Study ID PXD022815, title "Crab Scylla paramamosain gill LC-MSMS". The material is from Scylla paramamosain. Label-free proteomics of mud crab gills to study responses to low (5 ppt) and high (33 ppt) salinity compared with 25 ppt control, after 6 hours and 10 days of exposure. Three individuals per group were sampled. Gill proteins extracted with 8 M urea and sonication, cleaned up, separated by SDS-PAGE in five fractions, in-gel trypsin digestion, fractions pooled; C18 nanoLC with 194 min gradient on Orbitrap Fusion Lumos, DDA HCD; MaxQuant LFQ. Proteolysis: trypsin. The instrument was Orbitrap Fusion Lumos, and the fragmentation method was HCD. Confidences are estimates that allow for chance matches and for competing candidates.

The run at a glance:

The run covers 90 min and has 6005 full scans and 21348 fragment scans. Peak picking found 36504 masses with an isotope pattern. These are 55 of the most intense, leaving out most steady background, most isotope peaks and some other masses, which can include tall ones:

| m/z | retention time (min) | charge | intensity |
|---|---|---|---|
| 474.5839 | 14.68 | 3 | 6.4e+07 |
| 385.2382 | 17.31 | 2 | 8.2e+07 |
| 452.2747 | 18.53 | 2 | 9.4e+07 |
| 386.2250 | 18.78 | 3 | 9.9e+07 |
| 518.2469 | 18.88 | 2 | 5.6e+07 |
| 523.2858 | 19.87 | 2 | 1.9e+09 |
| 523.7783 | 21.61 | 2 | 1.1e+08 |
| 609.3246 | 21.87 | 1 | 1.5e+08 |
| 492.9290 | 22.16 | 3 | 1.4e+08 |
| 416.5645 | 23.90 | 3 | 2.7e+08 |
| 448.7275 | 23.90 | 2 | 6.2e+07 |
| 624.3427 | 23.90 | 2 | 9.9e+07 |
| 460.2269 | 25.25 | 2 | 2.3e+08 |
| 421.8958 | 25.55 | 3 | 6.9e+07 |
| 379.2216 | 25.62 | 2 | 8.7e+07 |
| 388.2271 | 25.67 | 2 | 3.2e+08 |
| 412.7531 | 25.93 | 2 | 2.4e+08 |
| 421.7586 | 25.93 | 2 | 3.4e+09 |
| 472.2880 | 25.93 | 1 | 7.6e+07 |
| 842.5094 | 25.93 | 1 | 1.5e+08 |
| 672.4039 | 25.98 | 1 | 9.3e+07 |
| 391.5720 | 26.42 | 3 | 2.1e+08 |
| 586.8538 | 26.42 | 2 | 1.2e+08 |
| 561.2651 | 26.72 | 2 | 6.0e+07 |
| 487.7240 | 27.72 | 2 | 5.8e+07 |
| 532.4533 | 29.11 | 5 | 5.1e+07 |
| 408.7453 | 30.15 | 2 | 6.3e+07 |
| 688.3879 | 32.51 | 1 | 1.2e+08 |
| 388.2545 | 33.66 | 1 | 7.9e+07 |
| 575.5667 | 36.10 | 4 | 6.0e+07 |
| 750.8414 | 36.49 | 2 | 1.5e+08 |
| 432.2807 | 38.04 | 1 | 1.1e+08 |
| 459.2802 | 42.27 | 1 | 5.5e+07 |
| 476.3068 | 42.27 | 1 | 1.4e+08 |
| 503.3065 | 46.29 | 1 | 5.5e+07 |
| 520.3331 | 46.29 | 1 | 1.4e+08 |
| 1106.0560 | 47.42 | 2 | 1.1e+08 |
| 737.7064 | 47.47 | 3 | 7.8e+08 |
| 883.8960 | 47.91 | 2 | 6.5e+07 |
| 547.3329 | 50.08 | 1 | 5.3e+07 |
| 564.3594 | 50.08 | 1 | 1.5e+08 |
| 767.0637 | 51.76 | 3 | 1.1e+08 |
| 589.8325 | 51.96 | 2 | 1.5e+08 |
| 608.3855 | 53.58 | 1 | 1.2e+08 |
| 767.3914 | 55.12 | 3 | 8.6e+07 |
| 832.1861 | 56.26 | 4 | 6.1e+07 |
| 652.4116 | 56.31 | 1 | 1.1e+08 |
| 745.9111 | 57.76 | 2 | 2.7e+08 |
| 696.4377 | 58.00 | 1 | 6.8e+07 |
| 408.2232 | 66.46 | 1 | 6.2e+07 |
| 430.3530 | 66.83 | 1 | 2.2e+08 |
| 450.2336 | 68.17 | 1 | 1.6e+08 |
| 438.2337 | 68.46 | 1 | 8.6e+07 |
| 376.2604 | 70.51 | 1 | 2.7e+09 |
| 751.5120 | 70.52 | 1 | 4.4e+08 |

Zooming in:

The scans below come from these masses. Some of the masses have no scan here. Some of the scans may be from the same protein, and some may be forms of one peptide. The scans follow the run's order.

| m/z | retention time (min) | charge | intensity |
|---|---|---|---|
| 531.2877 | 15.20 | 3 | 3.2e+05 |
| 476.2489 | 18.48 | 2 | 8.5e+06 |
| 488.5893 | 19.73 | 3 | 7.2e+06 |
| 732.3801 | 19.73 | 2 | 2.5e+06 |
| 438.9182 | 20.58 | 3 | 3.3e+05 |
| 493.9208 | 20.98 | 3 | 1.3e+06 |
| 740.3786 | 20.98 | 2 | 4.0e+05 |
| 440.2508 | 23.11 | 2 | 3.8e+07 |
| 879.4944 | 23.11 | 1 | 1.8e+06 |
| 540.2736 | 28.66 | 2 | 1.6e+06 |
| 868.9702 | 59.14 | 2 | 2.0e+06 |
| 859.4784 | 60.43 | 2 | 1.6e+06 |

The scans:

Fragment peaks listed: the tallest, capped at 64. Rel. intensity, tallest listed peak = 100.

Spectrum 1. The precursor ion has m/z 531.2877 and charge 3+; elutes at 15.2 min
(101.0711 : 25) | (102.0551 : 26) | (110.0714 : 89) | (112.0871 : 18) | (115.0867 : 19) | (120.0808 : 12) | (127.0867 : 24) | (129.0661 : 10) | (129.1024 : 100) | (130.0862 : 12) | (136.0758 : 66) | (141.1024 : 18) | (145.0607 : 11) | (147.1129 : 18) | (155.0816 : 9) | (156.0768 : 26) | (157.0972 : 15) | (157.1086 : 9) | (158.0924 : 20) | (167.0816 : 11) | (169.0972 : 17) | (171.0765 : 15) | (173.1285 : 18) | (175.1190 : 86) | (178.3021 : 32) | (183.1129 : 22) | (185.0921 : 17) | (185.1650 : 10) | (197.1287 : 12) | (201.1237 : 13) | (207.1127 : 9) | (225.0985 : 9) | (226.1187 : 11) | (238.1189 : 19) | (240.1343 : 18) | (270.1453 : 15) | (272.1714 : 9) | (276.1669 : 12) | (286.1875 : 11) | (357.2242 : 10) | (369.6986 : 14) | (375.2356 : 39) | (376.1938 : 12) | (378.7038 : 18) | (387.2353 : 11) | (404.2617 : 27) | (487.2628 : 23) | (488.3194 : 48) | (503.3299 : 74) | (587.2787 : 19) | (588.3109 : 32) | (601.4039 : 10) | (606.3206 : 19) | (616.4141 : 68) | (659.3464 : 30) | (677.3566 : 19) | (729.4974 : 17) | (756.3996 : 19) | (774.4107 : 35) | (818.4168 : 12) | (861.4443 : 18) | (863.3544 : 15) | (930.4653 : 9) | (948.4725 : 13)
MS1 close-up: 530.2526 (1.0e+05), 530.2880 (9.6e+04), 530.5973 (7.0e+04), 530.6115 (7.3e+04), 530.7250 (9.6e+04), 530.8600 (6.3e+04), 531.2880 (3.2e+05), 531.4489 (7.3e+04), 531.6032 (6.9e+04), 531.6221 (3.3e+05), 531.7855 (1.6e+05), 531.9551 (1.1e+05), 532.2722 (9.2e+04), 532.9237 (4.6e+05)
Best candidate: GSQKADM[+15.9949]ELIVTRK (prob. 99%)
Fragment assignments:
  129.1024 y1-H2O
  503.3299 y4
  616.4141 y5
  404.2617 y3
  102.0551 imm E
  101.0711 imm Q
  587.2787 b6
  147.1129 y1
  112.0871 imm R-NH3
  729.4974 y6
  863.3544 b8
  130.0862 y1-NH3
  145.0607 b2
  387.2353 y3-NH3
  286.1875 y2-NH3

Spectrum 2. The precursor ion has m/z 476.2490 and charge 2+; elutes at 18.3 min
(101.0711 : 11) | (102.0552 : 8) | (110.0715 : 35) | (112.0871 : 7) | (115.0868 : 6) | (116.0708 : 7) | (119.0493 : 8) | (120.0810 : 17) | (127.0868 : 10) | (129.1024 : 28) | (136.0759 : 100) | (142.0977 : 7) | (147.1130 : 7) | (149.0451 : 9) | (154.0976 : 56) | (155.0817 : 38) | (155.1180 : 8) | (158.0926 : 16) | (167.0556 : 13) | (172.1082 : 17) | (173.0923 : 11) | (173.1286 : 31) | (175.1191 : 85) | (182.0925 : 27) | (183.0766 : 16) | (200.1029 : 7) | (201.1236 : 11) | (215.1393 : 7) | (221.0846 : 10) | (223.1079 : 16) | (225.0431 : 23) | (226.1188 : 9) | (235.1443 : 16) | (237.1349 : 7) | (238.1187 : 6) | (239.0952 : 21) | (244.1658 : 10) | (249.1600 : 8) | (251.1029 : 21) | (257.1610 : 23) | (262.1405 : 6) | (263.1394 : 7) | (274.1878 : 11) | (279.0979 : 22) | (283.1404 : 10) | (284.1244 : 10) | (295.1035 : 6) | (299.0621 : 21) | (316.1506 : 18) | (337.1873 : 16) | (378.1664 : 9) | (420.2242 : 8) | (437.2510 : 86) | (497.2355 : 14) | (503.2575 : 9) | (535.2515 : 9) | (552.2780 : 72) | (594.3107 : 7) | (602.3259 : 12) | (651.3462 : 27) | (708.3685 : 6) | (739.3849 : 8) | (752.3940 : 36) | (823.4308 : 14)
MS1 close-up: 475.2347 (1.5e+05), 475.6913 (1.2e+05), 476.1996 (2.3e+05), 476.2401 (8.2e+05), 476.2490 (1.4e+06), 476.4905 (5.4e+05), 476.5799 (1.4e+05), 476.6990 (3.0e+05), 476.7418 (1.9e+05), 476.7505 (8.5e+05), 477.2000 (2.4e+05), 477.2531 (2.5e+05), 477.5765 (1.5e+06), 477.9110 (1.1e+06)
Best candidate: QATVDYVR (prob. 99%)
Fragment assignments:
  136.0759 imm Y
  437.2510 y3
  175.1191 y1
  552.2780 y4
  155.0817 int AT-H2O
  752.3940 y6
  173.1286 int TV-CO
  651.3462 y5
  182.0925 b2-H2O
  257.1610 y2-NH3
  279.0979 int DY
  251.1029 int DY-CO
  316.1506 int TVD
  172.1082 a2
  235.1443 int YV-CO
  158.0926 y1-NH3
  183.0766 b2-NH3
  823.4308 y7
  497.2355 b5-H2O
  173.0923 int AT
  101.0711 a1
  274.1878 y2
  201.1236 int TV
  284.1244 b3-NH3
  283.1404 b3-H2O
  535.2515 y4-NH3
  378.1664 int VDY
  420.2242 y3-NH3
  200.1029 b2
  112.0871 imm R-NH3
  263.1394 int YV

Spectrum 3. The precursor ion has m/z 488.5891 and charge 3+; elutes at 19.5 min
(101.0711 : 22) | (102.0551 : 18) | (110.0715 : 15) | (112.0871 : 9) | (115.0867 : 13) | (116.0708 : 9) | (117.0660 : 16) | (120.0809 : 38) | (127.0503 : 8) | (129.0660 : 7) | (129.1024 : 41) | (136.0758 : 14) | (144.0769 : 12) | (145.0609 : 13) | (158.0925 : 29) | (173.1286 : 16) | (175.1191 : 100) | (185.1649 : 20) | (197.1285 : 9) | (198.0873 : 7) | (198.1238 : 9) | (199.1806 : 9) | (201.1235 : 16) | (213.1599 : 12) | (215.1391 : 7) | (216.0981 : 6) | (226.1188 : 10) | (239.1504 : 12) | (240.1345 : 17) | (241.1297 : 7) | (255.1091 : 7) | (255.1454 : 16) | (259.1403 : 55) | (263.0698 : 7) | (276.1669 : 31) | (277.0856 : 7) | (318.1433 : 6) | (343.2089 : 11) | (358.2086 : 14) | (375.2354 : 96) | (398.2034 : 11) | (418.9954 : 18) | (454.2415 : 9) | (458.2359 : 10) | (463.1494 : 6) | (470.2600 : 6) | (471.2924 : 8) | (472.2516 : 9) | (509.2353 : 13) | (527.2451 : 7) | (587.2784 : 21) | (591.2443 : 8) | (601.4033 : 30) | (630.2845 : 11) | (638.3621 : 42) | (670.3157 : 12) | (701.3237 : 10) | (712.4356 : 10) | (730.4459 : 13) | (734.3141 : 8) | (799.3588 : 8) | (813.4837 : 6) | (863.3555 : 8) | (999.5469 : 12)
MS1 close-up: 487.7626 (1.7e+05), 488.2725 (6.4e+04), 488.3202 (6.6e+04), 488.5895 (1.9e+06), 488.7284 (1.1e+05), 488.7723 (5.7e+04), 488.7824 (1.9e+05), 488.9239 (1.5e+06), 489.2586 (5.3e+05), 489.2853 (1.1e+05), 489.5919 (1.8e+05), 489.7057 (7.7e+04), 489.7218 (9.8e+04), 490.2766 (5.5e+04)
Against scan 1, the neutral mass is about 128.10 Da lighter. Shared peaks include scan 1's b2, b6 and b8. Moved by the same mass: scan 1's y3 to 276.1669 (y2 here), y4 to 375.2354 (y3 here), y6 to 601.4033 (y5 here).
Best candidate: GSQKADM[+15.9949]ELIVTR (prob. 99%)
Fragment assignments:
  175.1191 y1
  375.2354 y3
  259.1403 y2-NH3
  276.1669 y2
  601.4033 y5
  158.0925 y1-NH3
  101.0711 imm Q
  587.2784 b6
  185.1649 int IV-CO
  102.0551 imm E
  173.1286 int VT-CO
  117.0660 a2
  201.1235 int VT
  358.2086 y3-NH3
  145.0609 b2
  730.4459 y6
  670.3157 b7-CH4SO
  999.5469 y9-CH4SO
  213.1599 int IV
  712.4356 y6-H2O
  454.2415 b5-H2O
  112.0871 imm R-NH3
  472.2516 b5
  863.3555 b8
  799.3588 b8-CH4SO
  127.0503 b2-H2O
  734.3141 b7
  471.2924 y4-NH3
  255.1091 b3-H2O
  277.0856 int M[+15.9949]E
  263.0698 int DM[+15.9949]
  198.0873 int SQ-H2O
  216.0981 int SQ
  463.1494 int ADM[+15.9949]E
  813.4837 y7-CH4SO

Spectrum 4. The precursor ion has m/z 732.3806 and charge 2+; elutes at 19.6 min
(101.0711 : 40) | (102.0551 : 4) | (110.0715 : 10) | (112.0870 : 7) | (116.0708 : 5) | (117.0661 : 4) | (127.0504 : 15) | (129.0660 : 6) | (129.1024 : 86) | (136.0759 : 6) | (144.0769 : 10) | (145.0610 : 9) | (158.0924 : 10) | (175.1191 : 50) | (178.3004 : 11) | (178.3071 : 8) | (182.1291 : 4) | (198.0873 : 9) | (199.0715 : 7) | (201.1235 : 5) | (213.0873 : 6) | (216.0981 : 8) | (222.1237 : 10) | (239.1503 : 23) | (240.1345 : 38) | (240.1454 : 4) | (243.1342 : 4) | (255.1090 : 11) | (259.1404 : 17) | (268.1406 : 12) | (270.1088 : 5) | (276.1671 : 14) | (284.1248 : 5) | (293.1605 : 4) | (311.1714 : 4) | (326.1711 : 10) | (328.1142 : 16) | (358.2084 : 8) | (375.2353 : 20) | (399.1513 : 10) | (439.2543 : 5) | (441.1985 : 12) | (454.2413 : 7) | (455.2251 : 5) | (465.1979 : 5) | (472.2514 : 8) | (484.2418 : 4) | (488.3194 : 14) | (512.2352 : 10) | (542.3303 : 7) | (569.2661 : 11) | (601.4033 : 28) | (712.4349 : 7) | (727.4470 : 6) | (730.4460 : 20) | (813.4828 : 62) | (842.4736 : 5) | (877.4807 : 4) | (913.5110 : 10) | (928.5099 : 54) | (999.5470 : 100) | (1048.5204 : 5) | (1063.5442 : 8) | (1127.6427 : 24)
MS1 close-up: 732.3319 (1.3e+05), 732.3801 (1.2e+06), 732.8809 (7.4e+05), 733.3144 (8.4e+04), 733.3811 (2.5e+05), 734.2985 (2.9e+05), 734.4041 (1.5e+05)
Same neutral mass as scan 3, in a different charge state and at about the same time. Shared peaks include that scan's b2, b5, y1, y2, y3, y5 and y6.
Best candidate: GSQKADM[+15.9949]ELIVTR (prob. 99%)
Fragment assignments:
  999.5470 y9-CH4SO
  813.4828 y7-CH4SO
  928.5099 y8-CH4SO
  175.1191 y1
  101.0711 imm Q
  601.4033 y5
  1127.6427 y10-CH4SO
  730.4460 y6
  375.2353 y3
  259.1404 y2-NH3
  127.0504 b2-H2O
  488.3194 y4
  276.1671 y2
  569.2661 b6-H2O
  255.1090 b3-H2O
  158.0924 y1-NH3
  145.0610 b2
  358.2084 y3-NH3
  1063.5442 y9
  472.2514 b5
  112.0870 imm R-NH3
  454.2413 b5-H2O
  712.4349 y6-H2O
  455.2251 b5-NH3
  117.0661 a2
  102.0551 imm E
  877.4807 y7

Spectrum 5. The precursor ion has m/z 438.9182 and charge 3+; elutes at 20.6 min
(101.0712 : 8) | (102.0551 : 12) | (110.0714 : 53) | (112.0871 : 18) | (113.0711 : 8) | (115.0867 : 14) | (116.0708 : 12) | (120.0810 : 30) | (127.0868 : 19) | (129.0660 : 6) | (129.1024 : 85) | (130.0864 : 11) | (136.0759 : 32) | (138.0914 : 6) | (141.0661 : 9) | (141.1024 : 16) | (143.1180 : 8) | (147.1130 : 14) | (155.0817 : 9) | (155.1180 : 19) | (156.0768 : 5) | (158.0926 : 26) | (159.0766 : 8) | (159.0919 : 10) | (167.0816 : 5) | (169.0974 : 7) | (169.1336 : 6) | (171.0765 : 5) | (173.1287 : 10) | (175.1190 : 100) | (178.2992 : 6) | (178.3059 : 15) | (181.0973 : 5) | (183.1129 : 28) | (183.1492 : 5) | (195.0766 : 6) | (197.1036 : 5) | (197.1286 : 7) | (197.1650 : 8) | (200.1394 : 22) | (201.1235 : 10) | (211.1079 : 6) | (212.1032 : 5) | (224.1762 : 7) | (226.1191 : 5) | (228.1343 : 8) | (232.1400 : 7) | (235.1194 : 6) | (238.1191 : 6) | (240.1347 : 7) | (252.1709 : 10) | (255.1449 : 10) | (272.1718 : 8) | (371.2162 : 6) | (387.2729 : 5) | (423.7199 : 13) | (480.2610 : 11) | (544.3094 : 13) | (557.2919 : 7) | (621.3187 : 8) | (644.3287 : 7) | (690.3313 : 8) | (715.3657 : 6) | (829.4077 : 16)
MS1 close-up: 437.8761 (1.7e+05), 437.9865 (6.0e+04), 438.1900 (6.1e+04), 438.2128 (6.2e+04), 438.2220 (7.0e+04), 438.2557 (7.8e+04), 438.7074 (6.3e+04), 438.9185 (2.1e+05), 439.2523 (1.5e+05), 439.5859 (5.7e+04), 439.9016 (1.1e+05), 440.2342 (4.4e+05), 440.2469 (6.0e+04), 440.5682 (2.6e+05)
Best candidate: NLKINASWGRR (prob. 99%)
Fragment assignments:
  175.1190 y1
  158.0926 y1-NH3
  200.1394 a2
  112.0871 imm R-NH3
  829.4077 y7-NH3
  423.7199 y7²⁺
  544.3094 y9²⁺
  480.2610 y8²⁺
  159.0919 imm W
  228.1343 b2
  557.2919 y4-NH3
  644.3287 y5-NH3
  715.3657 y6-NH3
  211.1079 b2-NH3
  371.2162 b7²⁺

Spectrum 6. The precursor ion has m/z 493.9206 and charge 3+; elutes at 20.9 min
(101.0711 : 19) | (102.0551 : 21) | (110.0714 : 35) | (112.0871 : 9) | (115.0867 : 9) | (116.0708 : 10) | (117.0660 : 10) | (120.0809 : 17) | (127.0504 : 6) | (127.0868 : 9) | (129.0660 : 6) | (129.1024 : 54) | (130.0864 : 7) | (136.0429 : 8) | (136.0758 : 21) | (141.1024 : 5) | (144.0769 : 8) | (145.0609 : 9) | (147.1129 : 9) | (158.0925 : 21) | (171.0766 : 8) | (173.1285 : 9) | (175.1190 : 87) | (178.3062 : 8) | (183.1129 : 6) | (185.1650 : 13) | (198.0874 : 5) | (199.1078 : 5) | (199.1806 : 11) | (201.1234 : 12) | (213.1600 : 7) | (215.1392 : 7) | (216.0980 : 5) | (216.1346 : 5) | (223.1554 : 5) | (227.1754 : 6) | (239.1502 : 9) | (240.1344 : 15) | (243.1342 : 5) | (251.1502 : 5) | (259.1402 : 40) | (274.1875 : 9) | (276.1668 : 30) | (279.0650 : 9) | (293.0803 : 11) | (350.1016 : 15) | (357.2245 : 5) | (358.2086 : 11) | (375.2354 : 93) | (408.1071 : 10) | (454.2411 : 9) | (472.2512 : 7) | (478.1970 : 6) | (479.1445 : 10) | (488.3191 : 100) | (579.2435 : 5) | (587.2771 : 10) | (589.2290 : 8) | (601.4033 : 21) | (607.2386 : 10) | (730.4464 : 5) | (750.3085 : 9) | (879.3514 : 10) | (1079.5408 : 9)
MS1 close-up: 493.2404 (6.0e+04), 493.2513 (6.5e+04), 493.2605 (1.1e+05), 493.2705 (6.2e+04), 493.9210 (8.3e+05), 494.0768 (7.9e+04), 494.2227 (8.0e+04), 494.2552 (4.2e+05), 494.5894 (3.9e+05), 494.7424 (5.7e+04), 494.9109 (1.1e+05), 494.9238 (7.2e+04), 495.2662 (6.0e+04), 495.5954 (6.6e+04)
Compared with scan 4, the neutral mass is about 15.99 Da heavier. The peaks in common include that scan's b2, b5, y1, y2, y3, y4, y5 and y6. Shifted by that mass: scan 4's y9 to 1079.5408.
Best candidate: GSQKADM[+31.9898]ELIVTR (prob. 90%)
Fragment assignments:
  488.3191 y4
  375.2354 y3
  175.1190 y1
  259.1402 y2-NH3
  276.1668 y2
  601.4033 y5
  158.0925 y1-NH3
  102.0551 imm E
  101.0711 imm Q
  350.1016 int ADM[+31.9898]
  185.1650 int IV-CO
  201.1234 int VT
  199.1806 int LI-CO
  358.2086 y3-NH3
  293.0803 int M[+31.9898]E
  117.0660 a2
  408.1071 int DM[+31.9898]E
  479.1445 int ADM[+31.9898]E
  587.2771 b6
  879.3514 b8
  279.0650 int DM[+31.9898]
  1079.5408 y9
  454.2411 b5-H2O
  750.3085 b7
  112.0871 imm R-NH3
  145.0609 b2
  173.1285 int VT-CO
  472.2512 b5
  215.1392 int EL-CO
  213.1600 int IV
  478.1970 int KADM[+31.9898]
  127.0504 b2-H2O
  183.1129 int VT-H2O
  227.1754 int LI
  730.4464 y6
  357.2245 y3-H2O
  243.1342 int EL
  216.0980 int SQ
  198.0874 int SQ-H2O

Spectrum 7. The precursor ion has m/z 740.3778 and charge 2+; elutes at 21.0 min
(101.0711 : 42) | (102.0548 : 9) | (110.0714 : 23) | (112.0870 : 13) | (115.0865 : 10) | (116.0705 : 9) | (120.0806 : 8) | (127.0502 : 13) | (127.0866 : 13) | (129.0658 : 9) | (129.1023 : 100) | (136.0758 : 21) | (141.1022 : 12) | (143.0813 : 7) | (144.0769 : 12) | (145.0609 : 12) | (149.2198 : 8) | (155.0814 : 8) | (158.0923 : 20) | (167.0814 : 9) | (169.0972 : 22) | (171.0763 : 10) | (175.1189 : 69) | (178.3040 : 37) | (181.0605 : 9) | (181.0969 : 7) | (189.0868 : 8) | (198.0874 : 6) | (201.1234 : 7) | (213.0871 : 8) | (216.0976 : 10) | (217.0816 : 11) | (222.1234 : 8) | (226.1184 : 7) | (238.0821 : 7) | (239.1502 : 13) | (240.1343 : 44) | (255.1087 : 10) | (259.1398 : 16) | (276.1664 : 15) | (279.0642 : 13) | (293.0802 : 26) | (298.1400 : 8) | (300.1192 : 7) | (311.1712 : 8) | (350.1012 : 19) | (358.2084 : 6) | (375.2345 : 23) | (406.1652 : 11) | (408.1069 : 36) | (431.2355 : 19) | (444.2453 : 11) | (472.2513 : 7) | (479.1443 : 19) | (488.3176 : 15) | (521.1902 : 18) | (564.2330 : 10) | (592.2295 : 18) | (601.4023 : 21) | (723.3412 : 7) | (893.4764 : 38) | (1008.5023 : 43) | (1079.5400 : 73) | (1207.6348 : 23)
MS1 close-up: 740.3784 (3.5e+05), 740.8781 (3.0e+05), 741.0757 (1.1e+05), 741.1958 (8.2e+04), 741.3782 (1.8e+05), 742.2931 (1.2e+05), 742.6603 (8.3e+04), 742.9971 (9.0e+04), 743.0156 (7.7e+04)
Same neutral mass as scan 6, at another charge and at about the same time. Recurring here: scan 6's b2, b5, y1, y2, y3, y4, y5 and y9.
Best candidate: GSQKADM[+31.9898]ELIVTR (prob. 90%)
Fragment assignments:
  1079.5400 y9
  175.1189 y1
  1008.5023 y8
  101.0711 imm Q
  893.4764 y7
  408.1069 int DM[+31.9898]E
  375.2345 y3
  1207.6348 y10
  601.4023 y5
  158.0923 y1-NH3
  479.1443 int ADM[+31.9898]E
  350.1012 int ADM[+31.9898]
  521.1902 int DM[+31.9898]EL
  259.1398 y2-NH3
  488.3176 y4
  276.1664 y2
  112.0870 imm R-NH3
  127.0502 b2-H2O
  145.0609 b2
  406.1652 int M[+31.9898]EL
  255.1087 b3-H2O
  102.0548 imm E
  472.2513 b5
  358.2084 y3-NH3

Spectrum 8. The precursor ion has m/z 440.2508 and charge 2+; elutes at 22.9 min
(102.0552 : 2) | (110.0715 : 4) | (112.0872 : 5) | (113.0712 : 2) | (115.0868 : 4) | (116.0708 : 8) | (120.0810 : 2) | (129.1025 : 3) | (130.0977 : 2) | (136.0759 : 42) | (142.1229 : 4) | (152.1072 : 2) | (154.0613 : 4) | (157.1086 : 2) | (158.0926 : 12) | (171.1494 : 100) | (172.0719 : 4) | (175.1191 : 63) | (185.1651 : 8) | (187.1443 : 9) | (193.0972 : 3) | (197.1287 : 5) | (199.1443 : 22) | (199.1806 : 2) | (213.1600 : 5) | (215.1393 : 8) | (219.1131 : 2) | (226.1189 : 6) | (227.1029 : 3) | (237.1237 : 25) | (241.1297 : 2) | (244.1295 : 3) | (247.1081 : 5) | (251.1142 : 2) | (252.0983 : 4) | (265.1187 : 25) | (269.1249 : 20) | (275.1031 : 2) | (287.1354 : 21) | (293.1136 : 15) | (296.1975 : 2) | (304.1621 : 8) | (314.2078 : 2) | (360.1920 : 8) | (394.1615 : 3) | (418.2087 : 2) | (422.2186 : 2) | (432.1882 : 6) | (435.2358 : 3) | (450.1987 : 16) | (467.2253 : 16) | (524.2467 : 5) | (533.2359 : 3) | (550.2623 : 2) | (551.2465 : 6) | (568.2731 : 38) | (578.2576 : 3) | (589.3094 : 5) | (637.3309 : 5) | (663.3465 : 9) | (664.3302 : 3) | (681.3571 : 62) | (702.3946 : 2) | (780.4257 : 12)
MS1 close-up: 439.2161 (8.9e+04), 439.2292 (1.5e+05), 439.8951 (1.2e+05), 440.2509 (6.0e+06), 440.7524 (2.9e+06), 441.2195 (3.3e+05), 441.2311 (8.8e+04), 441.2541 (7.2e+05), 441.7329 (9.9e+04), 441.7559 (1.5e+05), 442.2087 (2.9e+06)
Best candidate: VVLTYER (prob. 99%)
Fragment assignments:
  171.1494 a2
  175.1191 y1
  681.3571 y5
  136.0759 imm Y
  568.2731 y4
  237.1237 int TY-CO
  265.1187 int TY
  199.1443 b2
  287.1354 y2-NH3
  450.1987 y3-NH3
  467.2253 y3
  293.1136 int YE
  158.0926 y1-NH3
  780.4257 y6
  663.3465 y5-H2O
  187.1443 int LT-CO
  215.1393 int LT
  304.1621 y2
  185.1651 int VL-CO
  551.2465 y4-NH3
  112.0872 imm R-NH3
  247.1081 int TY-H2O
  197.1287 int LT-H2O
  213.1600 int VL
  664.3302 y5-NH3
  394.1615 int TYE
  314.2078 int VLT
  296.1975 int VLT-H2O
  157.1086 y1-H2O
  550.2623 y4-H2O
  102.0552 imm E
  275.1031 int YE-H2O

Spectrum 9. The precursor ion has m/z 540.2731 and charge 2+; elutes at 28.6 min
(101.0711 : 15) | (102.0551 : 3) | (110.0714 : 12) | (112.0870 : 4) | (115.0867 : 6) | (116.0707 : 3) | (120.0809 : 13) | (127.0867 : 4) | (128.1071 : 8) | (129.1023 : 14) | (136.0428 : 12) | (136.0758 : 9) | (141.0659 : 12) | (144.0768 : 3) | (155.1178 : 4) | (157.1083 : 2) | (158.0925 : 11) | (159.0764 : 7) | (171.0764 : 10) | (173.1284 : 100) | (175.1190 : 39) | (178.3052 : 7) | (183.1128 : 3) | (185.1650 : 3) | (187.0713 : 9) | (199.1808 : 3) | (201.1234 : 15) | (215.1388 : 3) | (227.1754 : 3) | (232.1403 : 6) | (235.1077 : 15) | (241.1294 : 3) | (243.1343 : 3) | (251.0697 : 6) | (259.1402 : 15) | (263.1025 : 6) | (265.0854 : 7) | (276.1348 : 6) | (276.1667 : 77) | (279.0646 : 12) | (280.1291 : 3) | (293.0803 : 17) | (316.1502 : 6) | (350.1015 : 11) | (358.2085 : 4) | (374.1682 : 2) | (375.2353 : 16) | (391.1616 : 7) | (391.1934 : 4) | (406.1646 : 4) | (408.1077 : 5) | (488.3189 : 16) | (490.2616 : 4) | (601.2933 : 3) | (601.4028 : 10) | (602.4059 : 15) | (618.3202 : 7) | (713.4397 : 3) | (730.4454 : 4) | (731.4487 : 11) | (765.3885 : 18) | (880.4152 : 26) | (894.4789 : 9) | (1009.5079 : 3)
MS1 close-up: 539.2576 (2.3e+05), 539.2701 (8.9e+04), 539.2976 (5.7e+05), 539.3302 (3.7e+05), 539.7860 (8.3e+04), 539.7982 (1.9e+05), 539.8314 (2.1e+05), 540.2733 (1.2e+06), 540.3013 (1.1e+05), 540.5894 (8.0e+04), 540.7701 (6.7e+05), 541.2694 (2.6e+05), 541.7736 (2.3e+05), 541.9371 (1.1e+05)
Relative to scan 6, this peptide measures about 400.21 Da lighter. Recurring here: scan 6's y1, y2, y3, y4, y5 and y6. Shifted by that mass: that scan's b6 to 187.0713 (b2 here), b7 to 350.1015 (b3 here).
Best candidate: ADM[+31.9898]ELIVTR (prob. 90%)
Fragment assignments:
  276.1667 y2
  175.1190 y1
  488.3189 y4
  375.2353 y3
  259.1402 y2-NH3
  158.0925 y1-NH3
  350.1015 b3
  601.4028 y5
  187.0713 b2
  159.0764 a2
  408.1077 int DM[+31.9898]E
  730.4454 y6
  406.1646 int M[+31.9898]EL
  112.0870 imm R-NH3
  358.2085 y3-NH3
  102.0551 imm E
  157.1083 y1-H2O

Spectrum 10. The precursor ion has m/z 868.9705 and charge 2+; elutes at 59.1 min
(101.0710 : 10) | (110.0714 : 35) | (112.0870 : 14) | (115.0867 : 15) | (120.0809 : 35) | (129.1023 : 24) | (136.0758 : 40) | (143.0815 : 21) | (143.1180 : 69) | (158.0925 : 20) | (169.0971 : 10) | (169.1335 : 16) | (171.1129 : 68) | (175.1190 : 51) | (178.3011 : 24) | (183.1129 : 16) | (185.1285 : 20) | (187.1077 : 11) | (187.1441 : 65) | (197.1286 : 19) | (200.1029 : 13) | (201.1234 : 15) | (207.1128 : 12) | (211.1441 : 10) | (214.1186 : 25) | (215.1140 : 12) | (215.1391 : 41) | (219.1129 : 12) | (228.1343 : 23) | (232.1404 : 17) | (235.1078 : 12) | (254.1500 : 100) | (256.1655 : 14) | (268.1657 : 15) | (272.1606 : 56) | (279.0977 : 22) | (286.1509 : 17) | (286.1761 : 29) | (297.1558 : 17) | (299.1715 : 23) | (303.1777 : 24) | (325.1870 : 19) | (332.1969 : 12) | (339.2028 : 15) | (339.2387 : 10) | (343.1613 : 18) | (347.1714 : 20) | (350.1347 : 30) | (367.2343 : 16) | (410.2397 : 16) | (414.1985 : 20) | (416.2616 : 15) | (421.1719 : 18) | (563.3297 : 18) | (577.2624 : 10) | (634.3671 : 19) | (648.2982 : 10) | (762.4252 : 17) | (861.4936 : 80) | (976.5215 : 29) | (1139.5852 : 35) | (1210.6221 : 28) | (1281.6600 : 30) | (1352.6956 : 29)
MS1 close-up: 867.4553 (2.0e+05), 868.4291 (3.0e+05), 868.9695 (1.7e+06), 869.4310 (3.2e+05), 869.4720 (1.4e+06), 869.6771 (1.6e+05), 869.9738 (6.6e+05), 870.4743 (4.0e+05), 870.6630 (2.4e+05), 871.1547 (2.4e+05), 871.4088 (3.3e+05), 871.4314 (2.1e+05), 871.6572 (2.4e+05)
Best candidate: AVTIAAAYDVQAFIAGR (prob. 99%)
Fragment assignments:
  254.1500 b3-H2O
  861.4936 y8
  143.1180 a2
  171.1129 b2
  187.1441 int TI-CO
  272.1606 b3
  175.1190 y1
  215.1391 int TI
  136.0758 imm Y
  120.0809 imm F
  1139.5852 y10
  1281.6600 y12
  350.1347 int AYD
  976.5215 y9
  1352.6956 y13
  286.1761 int TIA
  1210.6221 y11
  214.1186 int AAA
  303.1777 y3
  228.1343 int VQ
  299.1715 int VQA
  279.0977 int YD
  143.0815 int AA
  414.1985 int DVQA
  185.1285 int IA
  347.1714 int QAF
  158.0925 y1-NH3
  197.1286 int TI-H2O
  634.3671 y6
  421.1719 int AAYD
  563.3297 y5
  343.1613 int DVQ
  762.4252 y7
  232.1404 y2
  286.1509 y3-NH3
  183.1129 int VT-H2O
  367.2343 b4-H2O
  416.2616 y4
  201.1234 int VT
  115.0867 int AA-CO
  268.1657 int TIA-H2O
  256.1655 int IAA
  112.0870 imm R-NH3
  200.1029 int QA
  235.1078 int AY
  207.1128 int AY-CO
  215.1140 y2-NH3
  332.1969 int AFI
  219.1129 int AF
  101.0710 imm Q

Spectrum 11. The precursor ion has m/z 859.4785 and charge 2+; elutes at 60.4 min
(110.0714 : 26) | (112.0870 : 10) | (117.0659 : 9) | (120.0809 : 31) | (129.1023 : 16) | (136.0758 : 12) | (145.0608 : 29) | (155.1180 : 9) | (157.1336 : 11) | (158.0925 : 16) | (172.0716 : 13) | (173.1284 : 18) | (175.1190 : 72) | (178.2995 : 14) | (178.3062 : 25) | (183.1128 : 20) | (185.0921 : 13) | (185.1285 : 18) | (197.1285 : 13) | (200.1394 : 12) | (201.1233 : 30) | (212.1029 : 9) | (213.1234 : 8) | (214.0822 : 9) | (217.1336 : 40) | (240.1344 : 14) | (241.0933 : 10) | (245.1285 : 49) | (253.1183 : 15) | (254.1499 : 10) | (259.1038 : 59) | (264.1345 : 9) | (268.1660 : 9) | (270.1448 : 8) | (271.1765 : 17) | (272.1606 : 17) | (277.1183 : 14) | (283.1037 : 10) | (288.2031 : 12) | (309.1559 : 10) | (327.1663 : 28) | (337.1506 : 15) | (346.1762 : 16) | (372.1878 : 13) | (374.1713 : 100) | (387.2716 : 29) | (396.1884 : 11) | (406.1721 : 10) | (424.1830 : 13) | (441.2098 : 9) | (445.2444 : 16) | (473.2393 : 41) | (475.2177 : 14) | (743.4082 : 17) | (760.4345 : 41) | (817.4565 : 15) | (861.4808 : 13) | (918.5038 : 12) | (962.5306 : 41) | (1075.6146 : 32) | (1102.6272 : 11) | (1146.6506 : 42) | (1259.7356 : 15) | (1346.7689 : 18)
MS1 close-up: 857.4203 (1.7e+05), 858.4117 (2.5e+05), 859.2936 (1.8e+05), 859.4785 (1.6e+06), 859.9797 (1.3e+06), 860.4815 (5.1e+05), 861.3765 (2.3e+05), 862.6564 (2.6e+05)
Best candidate: SGNLSLALTTPFEVLR (prob. 99%)
Fragment assignments:
  374.1713 int PFE
  175.1190 y1
  259.1038 b3
  1146.6506 y10
  962.5306 y8
  473.2393 int PFEV
  760.4345 y6
  1075.6146 y9
  120.0809 imm F
  387.2716 y3
  145.0608 b2
  1346.7689 y12
  743.4082 y6-NH3
  271.1765 y2-NH3
  272.1606 int SLA
  346.1762 int TPF
  158.0925 y1-NH3
  1259.7356 y11
  475.2177 int TPFE
  861.4808 y7
  372.1878 b4
  288.2031 y2
  254.1499 int SLA-H2O
  112.0870 imm R-NH3
  241.0933 b3-H2O
  441.2098 b5-H2O
  117.0659 a2

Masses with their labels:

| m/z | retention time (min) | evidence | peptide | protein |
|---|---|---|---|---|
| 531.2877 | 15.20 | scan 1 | GSQKADM[+15.9949]ELIVTRK | Discoidal lipoprotein and beta-glucan binding protein (A0A7T1ND56) |
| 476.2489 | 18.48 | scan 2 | QATVDYVR | Discoidal lipoprotein and beta-glucan binding protein (A0A7T1ND56) |
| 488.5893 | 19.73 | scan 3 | GSQKADM[+15.9949]ELIVTR | Discoidal lipoprotein and beta-glucan binding protein (A0A7T1ND56) |
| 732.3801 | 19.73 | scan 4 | GSQKADM[+15.9949]ELIVTR | Discoidal lipoprotein and beta-glucan binding protein (A0A7T1ND56) |
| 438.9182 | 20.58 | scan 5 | NLKINASWGRR | Discoidal lipoprotein and beta-glucan binding protein (A0A7T1ND56) |
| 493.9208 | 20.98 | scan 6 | GSQKADM[+31.9898]ELIVTR | Discoidal lipoprotein and beta-glucan binding protein (A0A7T1ND56) |
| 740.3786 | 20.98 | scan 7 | GSQKADM[+31.9898]ELIVTR | Discoidal lipoprotein and beta-glucan binding protein (A0A7T1ND56) |
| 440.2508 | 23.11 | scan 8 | VVLTYER | Discoidal lipoprotein and beta-glucan binding protein (A0A7T1ND56) |
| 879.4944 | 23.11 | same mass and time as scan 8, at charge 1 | VVLTYER | Discoidal lipoprotein and beta-glucan binding protein (A0A7T1ND56) |
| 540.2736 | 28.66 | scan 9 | ADM[+31.9898]ELIVTR | Discoidal lipoprotein and beta-glucan binding protein (A0A7T1ND56) |
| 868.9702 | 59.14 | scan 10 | AVTIAAAYDVQAFIAGR | Discoidal lipoprotein and beta-glucan binding protein (A0A7T1ND56) |
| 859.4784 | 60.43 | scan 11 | SGNLSLALTTPFEVLR | Discoidal lipoprotein and beta-glucan binding protein (A0A7T1ND56) |

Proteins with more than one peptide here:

- Scans 1, 2, 3, 4, 5, 6, 7, 8, 9, 10 and 11: 8 peptides of Discoidal lipoprotein and beta-glucan binding protein (A0A7T1ND56). These scans cover residues 3783-3803, 3807-3841 and 3872-3888 of its 4831 residues.